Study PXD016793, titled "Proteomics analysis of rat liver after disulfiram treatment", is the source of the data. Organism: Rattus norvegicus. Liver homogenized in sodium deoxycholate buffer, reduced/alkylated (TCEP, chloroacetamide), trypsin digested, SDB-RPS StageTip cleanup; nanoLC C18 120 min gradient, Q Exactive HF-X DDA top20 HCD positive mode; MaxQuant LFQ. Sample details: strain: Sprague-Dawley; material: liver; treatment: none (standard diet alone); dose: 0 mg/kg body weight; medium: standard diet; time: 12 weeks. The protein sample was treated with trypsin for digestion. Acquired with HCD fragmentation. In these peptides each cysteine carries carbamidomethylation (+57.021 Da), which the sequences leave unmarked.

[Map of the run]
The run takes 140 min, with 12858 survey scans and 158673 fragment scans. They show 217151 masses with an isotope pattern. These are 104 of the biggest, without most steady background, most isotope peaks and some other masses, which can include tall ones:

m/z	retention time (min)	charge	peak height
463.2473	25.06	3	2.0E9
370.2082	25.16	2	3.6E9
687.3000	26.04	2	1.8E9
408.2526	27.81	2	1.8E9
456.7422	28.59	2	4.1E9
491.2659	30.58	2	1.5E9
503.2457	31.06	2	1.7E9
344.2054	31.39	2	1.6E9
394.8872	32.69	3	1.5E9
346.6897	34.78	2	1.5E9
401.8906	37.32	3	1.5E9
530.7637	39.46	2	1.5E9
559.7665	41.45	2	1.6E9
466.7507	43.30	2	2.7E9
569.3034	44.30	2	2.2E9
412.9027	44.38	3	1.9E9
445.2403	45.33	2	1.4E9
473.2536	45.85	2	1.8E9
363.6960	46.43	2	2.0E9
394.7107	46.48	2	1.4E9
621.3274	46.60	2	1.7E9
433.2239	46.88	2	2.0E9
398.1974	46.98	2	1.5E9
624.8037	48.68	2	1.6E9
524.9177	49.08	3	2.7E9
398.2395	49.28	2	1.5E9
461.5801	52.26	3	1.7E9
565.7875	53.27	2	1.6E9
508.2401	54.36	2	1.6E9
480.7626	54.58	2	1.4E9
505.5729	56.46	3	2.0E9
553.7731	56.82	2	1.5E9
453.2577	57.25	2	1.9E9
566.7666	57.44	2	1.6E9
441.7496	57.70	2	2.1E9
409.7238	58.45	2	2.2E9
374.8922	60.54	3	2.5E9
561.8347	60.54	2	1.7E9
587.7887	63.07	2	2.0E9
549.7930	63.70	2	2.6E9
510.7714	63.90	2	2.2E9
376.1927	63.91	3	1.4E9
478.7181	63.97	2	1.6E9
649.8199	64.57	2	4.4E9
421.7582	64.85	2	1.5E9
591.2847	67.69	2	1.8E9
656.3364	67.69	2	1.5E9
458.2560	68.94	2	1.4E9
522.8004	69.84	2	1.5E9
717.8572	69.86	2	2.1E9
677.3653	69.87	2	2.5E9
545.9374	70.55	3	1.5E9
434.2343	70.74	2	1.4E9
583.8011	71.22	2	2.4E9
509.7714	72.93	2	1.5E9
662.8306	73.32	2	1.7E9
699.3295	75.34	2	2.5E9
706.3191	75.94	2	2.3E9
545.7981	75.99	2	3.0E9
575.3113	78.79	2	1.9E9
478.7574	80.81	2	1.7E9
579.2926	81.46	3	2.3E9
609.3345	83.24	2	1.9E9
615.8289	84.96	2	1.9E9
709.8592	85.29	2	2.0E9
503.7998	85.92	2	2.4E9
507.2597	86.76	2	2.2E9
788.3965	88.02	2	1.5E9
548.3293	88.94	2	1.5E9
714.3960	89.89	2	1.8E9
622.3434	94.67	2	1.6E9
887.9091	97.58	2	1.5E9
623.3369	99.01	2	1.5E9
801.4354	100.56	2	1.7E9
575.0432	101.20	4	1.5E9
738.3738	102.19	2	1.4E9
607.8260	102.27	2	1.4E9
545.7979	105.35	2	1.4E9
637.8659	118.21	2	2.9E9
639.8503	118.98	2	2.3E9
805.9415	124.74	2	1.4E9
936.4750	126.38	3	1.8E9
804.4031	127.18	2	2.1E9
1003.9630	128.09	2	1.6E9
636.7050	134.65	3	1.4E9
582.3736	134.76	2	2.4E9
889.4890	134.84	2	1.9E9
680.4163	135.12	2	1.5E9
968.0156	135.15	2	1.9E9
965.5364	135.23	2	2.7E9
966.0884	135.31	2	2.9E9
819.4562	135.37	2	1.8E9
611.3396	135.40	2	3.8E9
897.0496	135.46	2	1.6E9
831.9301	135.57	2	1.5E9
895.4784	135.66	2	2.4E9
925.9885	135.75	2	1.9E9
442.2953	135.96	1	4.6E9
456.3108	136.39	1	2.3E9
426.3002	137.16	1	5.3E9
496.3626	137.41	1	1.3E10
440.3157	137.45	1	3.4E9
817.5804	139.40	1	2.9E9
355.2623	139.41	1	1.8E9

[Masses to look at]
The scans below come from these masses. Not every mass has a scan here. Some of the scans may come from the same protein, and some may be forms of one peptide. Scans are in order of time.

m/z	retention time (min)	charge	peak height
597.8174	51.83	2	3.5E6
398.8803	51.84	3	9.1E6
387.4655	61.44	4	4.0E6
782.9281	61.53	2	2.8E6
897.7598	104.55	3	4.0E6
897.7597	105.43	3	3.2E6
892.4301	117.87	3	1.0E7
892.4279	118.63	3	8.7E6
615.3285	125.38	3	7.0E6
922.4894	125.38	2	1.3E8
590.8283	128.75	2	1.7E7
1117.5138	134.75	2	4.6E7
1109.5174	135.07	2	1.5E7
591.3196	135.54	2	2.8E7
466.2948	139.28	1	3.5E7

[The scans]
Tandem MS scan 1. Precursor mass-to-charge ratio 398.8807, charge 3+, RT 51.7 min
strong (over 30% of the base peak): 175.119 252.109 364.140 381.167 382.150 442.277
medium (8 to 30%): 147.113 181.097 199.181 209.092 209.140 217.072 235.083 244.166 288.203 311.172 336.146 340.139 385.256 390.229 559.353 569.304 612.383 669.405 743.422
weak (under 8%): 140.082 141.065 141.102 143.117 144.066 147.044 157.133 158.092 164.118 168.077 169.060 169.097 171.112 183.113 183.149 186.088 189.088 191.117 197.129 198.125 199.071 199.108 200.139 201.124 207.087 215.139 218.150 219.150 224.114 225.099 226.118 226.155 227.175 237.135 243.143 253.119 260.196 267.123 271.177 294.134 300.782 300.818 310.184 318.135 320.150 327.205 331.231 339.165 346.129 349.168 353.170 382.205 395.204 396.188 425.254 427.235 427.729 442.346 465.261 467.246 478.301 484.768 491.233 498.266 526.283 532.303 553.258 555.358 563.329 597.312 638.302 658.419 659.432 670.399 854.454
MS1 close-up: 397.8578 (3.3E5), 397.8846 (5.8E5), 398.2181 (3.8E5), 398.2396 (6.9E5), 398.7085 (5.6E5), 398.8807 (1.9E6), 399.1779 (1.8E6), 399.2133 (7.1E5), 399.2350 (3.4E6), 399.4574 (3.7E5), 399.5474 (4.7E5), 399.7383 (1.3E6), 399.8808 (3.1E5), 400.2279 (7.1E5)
Ions assigned: 147.11: y1 +K, 218.15: y2 +A, 331.23: y3 +L, 478.30: y4 +F, 743.42: y7 +GAH, 484.77: y9++ +PQ, 200.14: y2-H2O, 201.12: y2-NH3, 854.45: y8-NH3, 427.73: y8-NH3++, 209.09: b2-H2O, 199.11: a2
Leading candidate: EPPQGAHFLAK - 90%
Protein: Dihydrofolate reductase (Dhfr, Q920D2)
Probable co-eluting peptide: QGGLGPIR (2+), giving 175.12: y1, 186.09: b2, 288.20: y2, 385.26: y3, 442.28: y4, 555.36: y5, 612.38: y6, 669.41: y7

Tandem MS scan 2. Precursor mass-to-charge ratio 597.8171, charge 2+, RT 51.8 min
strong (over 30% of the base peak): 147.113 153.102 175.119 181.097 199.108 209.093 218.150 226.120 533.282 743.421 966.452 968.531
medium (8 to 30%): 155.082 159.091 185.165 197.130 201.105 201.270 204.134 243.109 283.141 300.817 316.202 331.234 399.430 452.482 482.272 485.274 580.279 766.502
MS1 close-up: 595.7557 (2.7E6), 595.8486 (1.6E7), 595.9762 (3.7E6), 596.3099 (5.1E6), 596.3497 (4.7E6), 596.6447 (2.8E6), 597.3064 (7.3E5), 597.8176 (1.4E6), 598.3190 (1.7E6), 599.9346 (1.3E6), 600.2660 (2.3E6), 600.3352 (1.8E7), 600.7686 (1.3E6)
The same neutral mass as scan 1, in a different charge state and at about the same time. Shared peaks include scan 1's y1, y2, y3 and y7.
Ions assigned: 147.11: y1 +K, 218.15: y2 +A, 331.23: y3 +L, 743.42: y7, 968.53: y9 +PQ, 580.28: b6, 209.09: b2-H2O, 199.11: a2, 226.12: internal PQ, 283.14: internal PQG
Leading candidate: EPPQGAHFLAK - 99%
Protein: Dihydrofolate reductase (Dhfr, Q920D2)

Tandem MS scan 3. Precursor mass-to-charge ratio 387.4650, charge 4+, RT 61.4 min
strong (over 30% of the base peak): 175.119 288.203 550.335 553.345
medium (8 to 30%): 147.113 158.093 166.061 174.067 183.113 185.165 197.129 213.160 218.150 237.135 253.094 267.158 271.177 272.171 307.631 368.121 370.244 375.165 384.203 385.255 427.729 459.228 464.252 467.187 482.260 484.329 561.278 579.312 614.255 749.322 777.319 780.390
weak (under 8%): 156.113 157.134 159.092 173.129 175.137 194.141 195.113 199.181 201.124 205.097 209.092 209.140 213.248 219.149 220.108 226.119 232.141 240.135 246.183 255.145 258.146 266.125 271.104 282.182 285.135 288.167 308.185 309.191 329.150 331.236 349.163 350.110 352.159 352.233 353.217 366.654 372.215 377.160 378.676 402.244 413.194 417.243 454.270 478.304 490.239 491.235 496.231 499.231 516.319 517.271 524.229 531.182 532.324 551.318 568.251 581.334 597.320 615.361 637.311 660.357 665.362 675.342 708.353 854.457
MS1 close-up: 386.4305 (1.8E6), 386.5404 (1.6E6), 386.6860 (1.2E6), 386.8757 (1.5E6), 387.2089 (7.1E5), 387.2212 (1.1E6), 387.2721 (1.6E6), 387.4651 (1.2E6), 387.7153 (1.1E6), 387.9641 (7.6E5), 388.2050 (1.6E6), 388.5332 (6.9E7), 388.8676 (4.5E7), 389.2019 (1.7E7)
Relative to scan 1, the neutral mass is about 352.21 Da heavier. The peaks in common include scan 1's y1, y2, y3 and y4.
Ions assigned: 147.11: y1 +K, 218.15: y2 +A, 331.24: y3 +L, 478.30: y4 +F, 615.36: y5 +H, 308.19: y5++, 372.22: y7++ +GA, 353.22: b3 +[-18.0106]-ELK, 482.26: b4 +E, 579.31: b5 +P, 201.12: y2-NH3, 854.46: y8-NH3, 427.73: y8-NH3++, 464.25: b4-H2O, 197.13: a2, 551.32: a5
Leading candidate: [-18.0106]-ELKEPPQGAHFLAK - 65%
Protein: Dihydrofolate reductase (Dhfr, Q920D2), if the peptide is right

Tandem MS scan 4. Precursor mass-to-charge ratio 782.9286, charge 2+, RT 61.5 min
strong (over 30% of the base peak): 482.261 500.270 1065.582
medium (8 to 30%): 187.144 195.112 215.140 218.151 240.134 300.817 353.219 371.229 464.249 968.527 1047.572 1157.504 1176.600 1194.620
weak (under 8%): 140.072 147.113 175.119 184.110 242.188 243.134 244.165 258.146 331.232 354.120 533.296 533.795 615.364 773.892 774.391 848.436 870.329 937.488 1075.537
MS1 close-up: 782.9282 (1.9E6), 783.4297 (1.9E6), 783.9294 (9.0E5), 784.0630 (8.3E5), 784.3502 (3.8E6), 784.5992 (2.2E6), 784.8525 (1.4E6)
Compared with scan 1, this peptide measures about 370.22 Da heavier. Recurring here: that scan's y1, y2 and y3.
Ions assigned: 147.11: y1 +K, 218.15: y2 +A, 331.23: y3 +L, 615.36: y5 +HF, 968.53: y9, 1065.58: y10 +P, 533.30: y10++, 1194.62: y11 +E, 243.13: b2 +EL, 371.23: b3 +K, 500.27: b4 +E, 1176.60: y11-H2O, 353.22: b3-H2O, 482.26: b4-H2O, 215.14: a2, 195.11: internal PP, 240.13: internal KE-H2O, 242.19: internal LK, 258.15: internal KE, 533.80: y10++ M+1
Leading candidate: ELKEPPQGAHFLAK - 99%
Protein: Dihydrofolate reductase (Dhfr, Q920D2)

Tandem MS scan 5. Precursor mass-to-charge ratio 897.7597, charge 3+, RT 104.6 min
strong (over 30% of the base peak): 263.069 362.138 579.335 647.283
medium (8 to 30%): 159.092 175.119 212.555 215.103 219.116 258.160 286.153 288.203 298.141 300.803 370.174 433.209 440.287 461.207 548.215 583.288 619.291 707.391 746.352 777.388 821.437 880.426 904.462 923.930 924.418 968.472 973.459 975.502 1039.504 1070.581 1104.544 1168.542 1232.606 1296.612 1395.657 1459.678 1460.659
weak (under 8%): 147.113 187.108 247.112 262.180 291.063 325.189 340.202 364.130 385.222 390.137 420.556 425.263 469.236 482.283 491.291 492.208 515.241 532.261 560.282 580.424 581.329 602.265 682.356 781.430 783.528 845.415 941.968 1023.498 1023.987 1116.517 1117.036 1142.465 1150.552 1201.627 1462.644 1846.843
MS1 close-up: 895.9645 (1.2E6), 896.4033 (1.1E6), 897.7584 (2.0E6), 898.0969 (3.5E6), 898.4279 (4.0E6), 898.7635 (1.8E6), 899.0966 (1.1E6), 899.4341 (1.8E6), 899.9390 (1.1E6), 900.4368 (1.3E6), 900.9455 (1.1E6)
Ions assigned: 175.12: y1 +R, 288.20: y2 +L, 425.26: y3 +H, 482.28: y4 +G, 579.34: y5 +P, 707.39: y6 +Q, 821.44: y7 +N, 968.47: y8 +M[+15.9949], 1039.50: y9 +A, 1168.54: y10 +E, 1296.61: y11 +Q, 1459.68: y12 +Y, 1846.84: y17, 923.93: y17++, 973.46: y18++ +V, 215.10: b2 +VD, 362.14: b3 +M[+15.9949], 461.21: b4 +V, 647.28: b5 +W, 746.35: b6 +V, 845.42: b7 +V, 1232.61: b12, 1395.66: b13 +Y, 1150.55: y10-H2O, 298.14: b3-CH4SO, 583.29: b5-CH4SO, 682.36: b6-CH4SO, 187.11: a2, 433.21: a4, 619.29: a5, 219.12: internal M[+15.9949]V-CO, 247.11: internal M[+15.9949]V, 258.16: internal VW-CO, 263.07: internal DM[+15.9949], 286.15: internal VW, 385.22: internal VWV, 492.21: internal YQEA, 532.26: internal M[+15.9949]VWV, 548.22: internal DM[+15.9949]VW, 159.09: immonium W
Leading candidate: VDM[+15.9949]VWVVGGSSVYQEAM[+15.9949]NQPGHLR - 99%
Protein: Dihydrofolate reductase (Dhfr, Q920D2)

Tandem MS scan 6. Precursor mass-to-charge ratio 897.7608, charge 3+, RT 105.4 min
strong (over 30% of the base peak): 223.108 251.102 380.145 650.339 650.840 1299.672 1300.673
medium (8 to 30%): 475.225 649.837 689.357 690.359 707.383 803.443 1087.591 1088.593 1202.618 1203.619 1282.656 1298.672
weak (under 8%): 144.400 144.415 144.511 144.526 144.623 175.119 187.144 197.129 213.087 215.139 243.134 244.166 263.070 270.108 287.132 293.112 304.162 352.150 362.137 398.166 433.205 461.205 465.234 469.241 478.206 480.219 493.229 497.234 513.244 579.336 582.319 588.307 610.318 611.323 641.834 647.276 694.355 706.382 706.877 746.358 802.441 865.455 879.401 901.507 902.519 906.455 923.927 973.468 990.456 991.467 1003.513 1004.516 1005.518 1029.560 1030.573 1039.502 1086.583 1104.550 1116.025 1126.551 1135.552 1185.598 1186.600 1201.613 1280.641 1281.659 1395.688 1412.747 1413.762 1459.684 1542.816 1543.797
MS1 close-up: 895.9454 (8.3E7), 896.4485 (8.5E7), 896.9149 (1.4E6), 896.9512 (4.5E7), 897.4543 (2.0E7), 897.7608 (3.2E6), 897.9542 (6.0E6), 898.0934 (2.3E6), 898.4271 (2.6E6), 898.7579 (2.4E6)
Same precursor as scan 5. Shared peaks include scan 5's b6, y1, y5, y6, y9, y12, y17++ and y18++.
Ions assigned: 175.12: y1 +R, 579.34: y5, 707.38: y6 +Q, 1039.50: y9 +AM[+15.9949]N, 1459.68: y12 +YQE, 923.93: y17++, 973.47: y18++ +V, 1116.03: y20++ +WV, 362.14: b3 +VDM[+15.9949], 461.21: b4 +V, 647.28: b5 +W, 746.36: b6 +V, 1395.69: b13, 690.36: y6-NH3, 1104.55: y10-CH4SO
Leading candidate: VDM[+15.9949]VWVVGGSSVYQEAM[+15.9949]NQPGHLR - 90%
Protein: Dihydrofolate reductase (Dhfr, Q920D2)

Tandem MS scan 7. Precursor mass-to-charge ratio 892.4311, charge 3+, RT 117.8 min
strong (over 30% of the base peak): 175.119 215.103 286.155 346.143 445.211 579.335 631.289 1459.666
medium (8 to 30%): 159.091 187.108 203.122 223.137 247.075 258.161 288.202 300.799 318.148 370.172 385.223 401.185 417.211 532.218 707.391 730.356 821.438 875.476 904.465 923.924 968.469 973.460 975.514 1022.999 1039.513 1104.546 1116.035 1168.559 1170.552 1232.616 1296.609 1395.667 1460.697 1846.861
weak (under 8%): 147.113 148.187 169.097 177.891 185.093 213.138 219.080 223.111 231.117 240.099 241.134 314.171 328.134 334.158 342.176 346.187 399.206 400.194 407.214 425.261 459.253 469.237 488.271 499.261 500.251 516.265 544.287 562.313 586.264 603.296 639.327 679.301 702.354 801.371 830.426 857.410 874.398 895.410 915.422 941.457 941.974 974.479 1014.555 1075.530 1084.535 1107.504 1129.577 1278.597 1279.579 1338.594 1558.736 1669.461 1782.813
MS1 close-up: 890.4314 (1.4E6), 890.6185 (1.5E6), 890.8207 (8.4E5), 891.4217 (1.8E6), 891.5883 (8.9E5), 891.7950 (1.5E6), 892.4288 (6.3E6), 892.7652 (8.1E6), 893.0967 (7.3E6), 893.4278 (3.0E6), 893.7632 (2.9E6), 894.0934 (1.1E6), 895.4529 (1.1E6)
Relative to scan 5, this peptide measures about 15.99 Da lighter. The peaks in common include that scan's y8, y9, y10, y11, y12, y17, y17++ and y18++. Moved by the same mass: that scan's b3 to 346.14, b4 to 445.21, b5 to 631.29, b6 to 730.36.
Ions assigned: 175.12: y1 +R, 288.20: y2 +L, 425.26: y3 +H, 213.14: y3++, 579.34: y5 +PG, 707.39: y6 +Q, 821.44: y7 +N, 968.47: y8 +M[+15.9949], 1039.51: y9 +A, 1168.56: y10 +E, 1296.61: y11 +Q, 1459.67: y12 +Y, 1558.74: y13 +V, 895.41: y16++ +GSS, 1846.86: y17 +G, 923.92: y17++, 973.46: y18++ +V, 1023.00: y19++ +V, 1116.04: y20++ +W, 215.10: b2 +VD, 346.14: b3 +M, 445.21: b4 +V, 631.29: b5 +W, 730.36: b6 +V, 562.31: y5-NH3, 975.51: y9-CH4SO, 1104.55: y10-CH4SO, 1232.62: y11-CH4SO, 1278.60: y11-H2O, 1279.58: y11-NH3, 1395.67: y12-CH4SO, 915.42: y17-NH3++, 941.46: y18-CH4SO++, 1107.50: y20-NH3++, 328.13: b3-H2O, 187.11: a2, 318.15: a3, 603.30: a5, 203.12: internal MV-CO, 219.08: internal AM[+15.9949], 231.12: internal MV, 247.08: internal DM, 258.16: internal VW-CO, 286.16: internal VW, 385.22: internal VWV, 516.27: internal MVWV, 532.22: internal DMVW, 159.09: immonium W
Leading candidate: VDMVWVVGGSSVYQEAM[+15.9949]NQPGHLR - 99%
Protein: Dihydrofolate reductase (Dhfr, Q920D2)

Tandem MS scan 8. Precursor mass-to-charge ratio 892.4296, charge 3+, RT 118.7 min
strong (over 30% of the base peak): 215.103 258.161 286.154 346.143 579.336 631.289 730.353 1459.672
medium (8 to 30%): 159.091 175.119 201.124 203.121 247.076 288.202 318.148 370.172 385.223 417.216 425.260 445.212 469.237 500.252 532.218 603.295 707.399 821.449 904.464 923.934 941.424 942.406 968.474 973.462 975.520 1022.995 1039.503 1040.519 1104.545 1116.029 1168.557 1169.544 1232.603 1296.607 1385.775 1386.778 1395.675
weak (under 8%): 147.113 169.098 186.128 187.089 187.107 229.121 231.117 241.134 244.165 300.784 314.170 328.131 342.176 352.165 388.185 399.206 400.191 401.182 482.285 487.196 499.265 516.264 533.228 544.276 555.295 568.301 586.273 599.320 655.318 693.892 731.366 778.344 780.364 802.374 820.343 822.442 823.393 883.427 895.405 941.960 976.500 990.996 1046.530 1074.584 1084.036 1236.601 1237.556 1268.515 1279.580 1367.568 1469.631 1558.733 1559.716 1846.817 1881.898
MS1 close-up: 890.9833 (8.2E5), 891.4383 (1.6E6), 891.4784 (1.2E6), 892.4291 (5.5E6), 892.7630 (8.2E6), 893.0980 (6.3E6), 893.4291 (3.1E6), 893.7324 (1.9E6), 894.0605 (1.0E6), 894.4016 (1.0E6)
The same precursor as scan 7. Recurring here: that scan's y11, y12, y13, y16++, y17++, y18++, y19++ and y20++.
Ions assigned: 175.12: y1 +R, 288.20: y2 +L, 425.26: y3 +H, 482.29: y4 +G, 579.34: y5 +P, 707.40: y6 +Q, 821.45: y7 +N, 968.47: y8 +M[+15.9949], 1039.50: y9 +A, 1168.56: y10 +E, 1296.61: y11 +Q, 1459.67: y12 +Y, 1558.73: y13 +V, 823.39: y14++ +S, 895.41: y16++ +GS, 1846.82: y17 +G, 923.93: y17++, 973.46: y18++ +V, 1023.00: y19++ +V, 1116.03: y20++ +W, 215.10: b2 +VD, 346.14: b3 +M, 445.21: b4 +V, 631.29: b5 +W, 730.35: b6 +V, 1104.55: y10-CH4SO, 1232.60: y11-CH4SO, 1279.58: y11-NH3, 1395.68: y12-CH4SO, 991.00: y19-CH4SO++, 1084.04: y20-CH4SO++, 328.13: b3-H2O, 187.11: a2, 318.15: a3, 417.22: a4, 603.30: a5, 203.12: internal MV-CO, 231.12: internal MV, 247.08: internal DM, 258.16: internal VW-CO, 286.15: internal VW, 385.22: internal VWV, 487.20: internal M[+15.9949]NQP, 516.26: internal MVWV, 532.22: internal DMVW, 159.09: immonium W
Leading candidate: VDMVWVVGGSSVYQEAM[+15.9949]NQPGHLR - 99%
Protein: Dihydrofolate reductase (Dhfr, Q920D2)

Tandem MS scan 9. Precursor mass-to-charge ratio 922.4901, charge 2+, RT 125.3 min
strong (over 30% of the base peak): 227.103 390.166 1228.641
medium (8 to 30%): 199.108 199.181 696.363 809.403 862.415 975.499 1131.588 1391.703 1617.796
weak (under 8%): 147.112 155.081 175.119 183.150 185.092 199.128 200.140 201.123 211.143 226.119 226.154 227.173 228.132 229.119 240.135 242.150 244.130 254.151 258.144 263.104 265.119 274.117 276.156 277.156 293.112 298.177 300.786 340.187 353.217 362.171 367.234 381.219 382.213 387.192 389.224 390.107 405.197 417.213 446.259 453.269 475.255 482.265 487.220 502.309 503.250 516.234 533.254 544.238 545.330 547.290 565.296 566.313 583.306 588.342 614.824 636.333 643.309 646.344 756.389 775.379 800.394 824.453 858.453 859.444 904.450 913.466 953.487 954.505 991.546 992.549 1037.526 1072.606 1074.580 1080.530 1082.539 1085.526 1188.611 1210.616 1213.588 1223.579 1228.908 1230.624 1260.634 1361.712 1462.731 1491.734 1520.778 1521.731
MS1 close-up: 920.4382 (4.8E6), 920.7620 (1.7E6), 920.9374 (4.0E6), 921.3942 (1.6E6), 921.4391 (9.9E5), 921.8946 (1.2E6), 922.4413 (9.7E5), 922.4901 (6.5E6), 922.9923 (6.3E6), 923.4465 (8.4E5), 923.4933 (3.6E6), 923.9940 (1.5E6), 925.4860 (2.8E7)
Ions assigned: 147.11: y1 +K, 276.16: y2 +E, 405.20: y3 +E, 533.25: y4 +Q, 646.34: y5 +I, 775.38: y6 +E, 862.42: y7 +S, 975.50: y8 +L, 1074.58: y9 +V, 1131.59: y10 +G, 1228.64: y11 +P, 614.82: y11++, 1391.70: y12 +Y, 696.36: y12++, 1617.80: y14 +PE, 809.40: y14++, 227.17: b2 +LL, 453.27: b4 +PE, 258.14: y2-H2O, 387.19: y3-H2O, 516.23: y4-NH3, 1210.62: y11-H2O, 800.39: y14-H2O++, 199.18: a2, 155.08: internal PG, 183.15: internal LP-CO, 199.11: internal PE-CO, 201.12: internal LS, 211.14: internal LP, 227.10: internal PE, 242.15: internal IQ, 254.15: internal PGV, 265.12: internal EY-CO, 293.11: internal EY, 340.19: internal LPE, 367.23: internal PGVL, 390.17: internal PEY, 417.21: internal YPGV, 487.22: internal PEYP, 503.25: internal LPEY, 544.24: internal PEYPG, 583.31: internal PGVLSE, 643.31: internal PEYPGV
Leading candidate: LLPEYPGVLSEIQEEK - 99%
Protein: Dihydrofolate reductase (Dhfr, Q920D2)

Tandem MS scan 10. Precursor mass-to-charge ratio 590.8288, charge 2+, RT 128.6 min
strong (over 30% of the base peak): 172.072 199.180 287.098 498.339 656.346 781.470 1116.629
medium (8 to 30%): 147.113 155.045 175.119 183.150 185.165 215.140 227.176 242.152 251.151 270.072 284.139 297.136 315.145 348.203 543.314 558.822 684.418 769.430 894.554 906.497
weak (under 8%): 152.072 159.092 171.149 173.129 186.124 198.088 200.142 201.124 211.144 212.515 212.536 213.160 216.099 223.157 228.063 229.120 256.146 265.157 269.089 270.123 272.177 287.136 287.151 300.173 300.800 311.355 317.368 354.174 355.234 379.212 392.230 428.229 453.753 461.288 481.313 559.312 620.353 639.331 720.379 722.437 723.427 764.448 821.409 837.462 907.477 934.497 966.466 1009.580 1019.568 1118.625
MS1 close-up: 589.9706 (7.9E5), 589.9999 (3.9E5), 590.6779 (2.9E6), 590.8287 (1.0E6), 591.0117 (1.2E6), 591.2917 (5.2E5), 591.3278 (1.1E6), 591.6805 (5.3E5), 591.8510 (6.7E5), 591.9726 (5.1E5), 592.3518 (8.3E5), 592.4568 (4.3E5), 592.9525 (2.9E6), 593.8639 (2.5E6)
Ions assigned: 175.12: y1 +R, 498.34: y4 +PLL, 684.42: y5 +W, 781.47: y6 +P, 894.55: y7 +L, 1009.58: y8 +D, 172.07: b2 +NG, 287.10: b3 +D, 481.31: y4-NH3, 764.45: y6-NH3, 155.05: b2-NH3, 269.09: b3-H2O, 270.07: b3-NH3, 159.09: immonium W
Leading candidate: NGDLPWPLLR - 99%
Protein: Dihydrofolate reductase (Dhfr, Q920D2)
Probable co-eluting peptide: LIQWLPLHLPQQQR (3+), giving 227.18: b2, 355.23: b3, 656.35: y5, 769.43: y6, 1019.57: y8, 1116.63: y9

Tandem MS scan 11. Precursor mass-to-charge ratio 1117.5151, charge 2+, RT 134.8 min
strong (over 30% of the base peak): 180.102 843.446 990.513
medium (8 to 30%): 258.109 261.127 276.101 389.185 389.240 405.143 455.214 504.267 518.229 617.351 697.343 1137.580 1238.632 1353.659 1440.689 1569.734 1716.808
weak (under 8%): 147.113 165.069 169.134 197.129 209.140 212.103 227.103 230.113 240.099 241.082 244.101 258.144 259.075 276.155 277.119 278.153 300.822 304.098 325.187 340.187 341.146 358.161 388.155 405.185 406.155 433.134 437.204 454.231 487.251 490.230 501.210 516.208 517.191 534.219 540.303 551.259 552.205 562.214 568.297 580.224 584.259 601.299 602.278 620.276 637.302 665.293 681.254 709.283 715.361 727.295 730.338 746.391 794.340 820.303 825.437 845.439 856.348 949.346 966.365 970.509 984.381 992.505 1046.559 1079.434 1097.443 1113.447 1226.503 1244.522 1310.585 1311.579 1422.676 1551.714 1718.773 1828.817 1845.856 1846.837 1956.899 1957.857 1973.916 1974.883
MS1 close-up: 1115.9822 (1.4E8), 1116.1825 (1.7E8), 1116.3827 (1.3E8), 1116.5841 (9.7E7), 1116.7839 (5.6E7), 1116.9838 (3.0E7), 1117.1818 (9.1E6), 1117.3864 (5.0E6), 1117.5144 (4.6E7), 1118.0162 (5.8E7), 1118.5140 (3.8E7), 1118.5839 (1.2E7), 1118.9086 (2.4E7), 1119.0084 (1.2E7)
Ions assigned: 147.11: y1 +K, 276.16: y2 +E, 389.24: y3 +L, 504.27: y4 +D, 617.35: y5 +I, 746.39: y6 +E, 843.45: y7 +P, 990.51: y8 +F, 1137.58: y9 +F, 1238.63: y10 +T, 1353.66: y11 +D, 1440.69: y12 +S, 1569.73: y13 +E, 1716.81: y14 +F, 1845.86: y15 +E, 1973.92: y16 +Q, 261.13: b2 +IM[+15.9949], 389.19: b3 +Q, 518.23: b4 +E, 665.29: b5 +F, 794.34: b6 +E, 1097.44: b9 +SDT, 1244.52: b10 +F, 258.14: y2-H2O, 825.44: y7-H2O, 1422.68: y12-H2O, 1551.71: y13-H2O, 1828.82: y15-NH3, 197.13: b2-CH4SO, 325.19: b3-CH4SO, 454.23: b4-CH4SO, 601.30: b5-CH4SO, 730.34: b6-CH4SO, 1079.43: b9-H2O, 1226.50: b10-H2O, 490.23: a4, 637.30: a5, 227.10: internal PE, 230.11: internal QE-CO, 240.10: internal QE-H2O, 258.11: internal QE, 276.10: internal M[+15.9949]Q, 277.12: internal EF, 340.19: internal PEI, 358.16: internal EID, 405.14: internal M[+15.9949]QE, 455.21: internal PEID, 534.22: internal QEFE, 568.30: internal PEIDL, 697.34: internal PEIDLE
Leading candidate: IM[+15.9949]QEFESDTFFPEIDLEK - 99%
Protein: Dihydrofolate reductase (Dhfr, Q920D2)

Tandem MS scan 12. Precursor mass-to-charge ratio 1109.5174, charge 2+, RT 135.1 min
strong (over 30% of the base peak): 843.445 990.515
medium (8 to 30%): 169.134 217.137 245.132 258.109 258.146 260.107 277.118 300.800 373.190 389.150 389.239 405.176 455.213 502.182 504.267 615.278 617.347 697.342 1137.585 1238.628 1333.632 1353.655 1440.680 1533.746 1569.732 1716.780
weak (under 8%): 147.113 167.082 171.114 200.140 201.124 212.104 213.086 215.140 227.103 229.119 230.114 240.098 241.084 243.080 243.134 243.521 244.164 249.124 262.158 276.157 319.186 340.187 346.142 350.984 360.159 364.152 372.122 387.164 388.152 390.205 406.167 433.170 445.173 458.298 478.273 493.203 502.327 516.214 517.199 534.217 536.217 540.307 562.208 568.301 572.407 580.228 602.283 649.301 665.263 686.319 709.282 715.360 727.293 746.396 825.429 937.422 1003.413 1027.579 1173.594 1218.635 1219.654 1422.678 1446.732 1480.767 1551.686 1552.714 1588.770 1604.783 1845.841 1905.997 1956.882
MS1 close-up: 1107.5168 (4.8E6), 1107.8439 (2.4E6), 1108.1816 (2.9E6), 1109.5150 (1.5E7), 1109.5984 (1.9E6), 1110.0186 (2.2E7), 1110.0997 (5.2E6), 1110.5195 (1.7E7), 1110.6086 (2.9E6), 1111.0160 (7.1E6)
Against scan 11, the neutral mass is about 16.00 Da lighter. Recurring here: scan 11's y7, y8, y9, y10, y11, y12, y13 and y15. Shifted by that mass: that scan's b2 to 245.13, b3 to 373.19, b5 to 649.30.
Ions assigned: 147.11: y1 +K, 276.16: y2 +E, 389.24: y3 +L, 504.27: y4 +D, 617.35: y5 +I, 746.40: y6 +E, 843.45: y7 +P, 990.52: y8 +F, 1137.59: y9 +F, 1238.63: y10 +T, 1353.66: y11 +D, 1440.68: y12 +S, 1569.73: y13 +E, 1845.84: y15 +EF, 245.13: b2 +IM, 373.19: b3 +Q, 649.30: b5 +EF, 258.15: y2-H2O, 825.43: y7-H2O, 1422.68: y12-H2O, 1552.71: y13-NH3, 1956.88: y16-NH3, 217.14: a2, 201.12: internal ID-CO, 215.14: internal EI-CO, 227.10: internal PE, 229.12: internal ID, 230.11: internal QE-CO, 240.10: internal QE-H2O, 243.13: internal EI, 249.12: internal TF, 258.11: internal QE, 260.11: internal MQ, 277.12: internal EF, 340.19: internal PEI, 346.14: internal FES-H2O, 364.15: internal FES, 387.16: internal QEF-H2O, 389.15: internal MQE, 405.18: internal QEF, 455.21: internal PEID, 534.22: internal QEFE, 536.22: internal MQEF, 568.30: internal PEIDL, 697.34: internal PEIDLE
Leading candidate: IMQEFESDTFFPEIDLEK - 99%
Protein: Dihydrofolate reductase (Dhfr, Q920D2)

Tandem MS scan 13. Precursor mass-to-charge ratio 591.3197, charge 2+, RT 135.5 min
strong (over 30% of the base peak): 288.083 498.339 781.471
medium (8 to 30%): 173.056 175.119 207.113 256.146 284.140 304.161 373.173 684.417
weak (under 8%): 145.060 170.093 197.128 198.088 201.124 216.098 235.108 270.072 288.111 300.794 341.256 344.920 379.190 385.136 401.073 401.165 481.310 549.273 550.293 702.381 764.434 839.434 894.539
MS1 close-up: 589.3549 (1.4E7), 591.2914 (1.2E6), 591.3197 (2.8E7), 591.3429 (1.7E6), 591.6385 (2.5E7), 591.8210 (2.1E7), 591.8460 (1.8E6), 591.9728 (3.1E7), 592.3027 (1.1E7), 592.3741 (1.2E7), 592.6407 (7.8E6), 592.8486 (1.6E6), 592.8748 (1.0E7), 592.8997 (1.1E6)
Against scan 10, this peptide measures about 0.98 Da heavier. Shared peaks include scan 10's y1, y4, y5 and y6. Shifted by that mass: that scan's b2 to 173.06, b3 to 288.08.
Ions assigned: 175.12: y1 +R, 498.34: y4 +PLL, 684.42: y5 +W, 781.47: y6 +P, 173.06: b2 +N[+0.9840]G, 288.08: b3 +D, 401.17: b4 +L, 481.31: y4-NH3, 270.07: b3-H2O, 145.06: a2, 373.17: a4, 256.15: internal PW-CO, 284.14: internal PW
Leading candidate: N[+0.9840]GDLPWPLLR - 98%
Protein: Dihydrofolate reductase (Dhfr, Q920D2)

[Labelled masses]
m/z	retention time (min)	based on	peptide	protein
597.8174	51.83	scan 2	EPPQGAHFLAK	Dhfr
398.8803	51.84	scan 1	EPPQGAHFLAK	Dhfr
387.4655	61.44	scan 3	[-18.0106]-ELKEPPQGAHFLAK (uncertain)	Dhfr, if the peptide is right
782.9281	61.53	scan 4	ELKEPPQGAHFLAK	Dhfr
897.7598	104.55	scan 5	VDM[+15.9949]VWVVGGSSVYQEAM[+15.9949]NQPGHLR	Dhfr
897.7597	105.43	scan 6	VDM[+15.9949]VWVVGGSSVYQEAM[+15.9949]NQPGHLR	Dhfr
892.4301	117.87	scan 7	VDMVWVVGGSSVYQEAM[+15.9949]NQPGHLR	Dhfr
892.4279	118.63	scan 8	VDMVWVVGGSSVYQEAM[+15.9949]NQPGHLR	Dhfr
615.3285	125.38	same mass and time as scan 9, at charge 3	LLPEYPGVLSEIQEEK	Dhfr
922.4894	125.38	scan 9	LLPEYPGVLSEIQEEK	Dhfr
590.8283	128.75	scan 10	NGDLPWPLLR	Dhfr
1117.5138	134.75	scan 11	IM[+15.9949]QEFESDTFFPEIDLEK	Dhfr
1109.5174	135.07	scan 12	IMQEFESDTFFPEIDLEK	Dhfr
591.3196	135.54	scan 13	N[+0.9840]GDLPWPLLR	Dhfr
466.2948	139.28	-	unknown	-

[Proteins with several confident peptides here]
- Scans 1, 2, 4, 5, 6, 7, 8, 9, 10, 11, 12 and 13: 6 peptides of Dihydrofolate reductase (Dhfr, Q920D2). These scans cover residues 20-29, 79-92, 110-133, 139-156 and 159-174 of its 187 residues. Scan 3 may belong here too.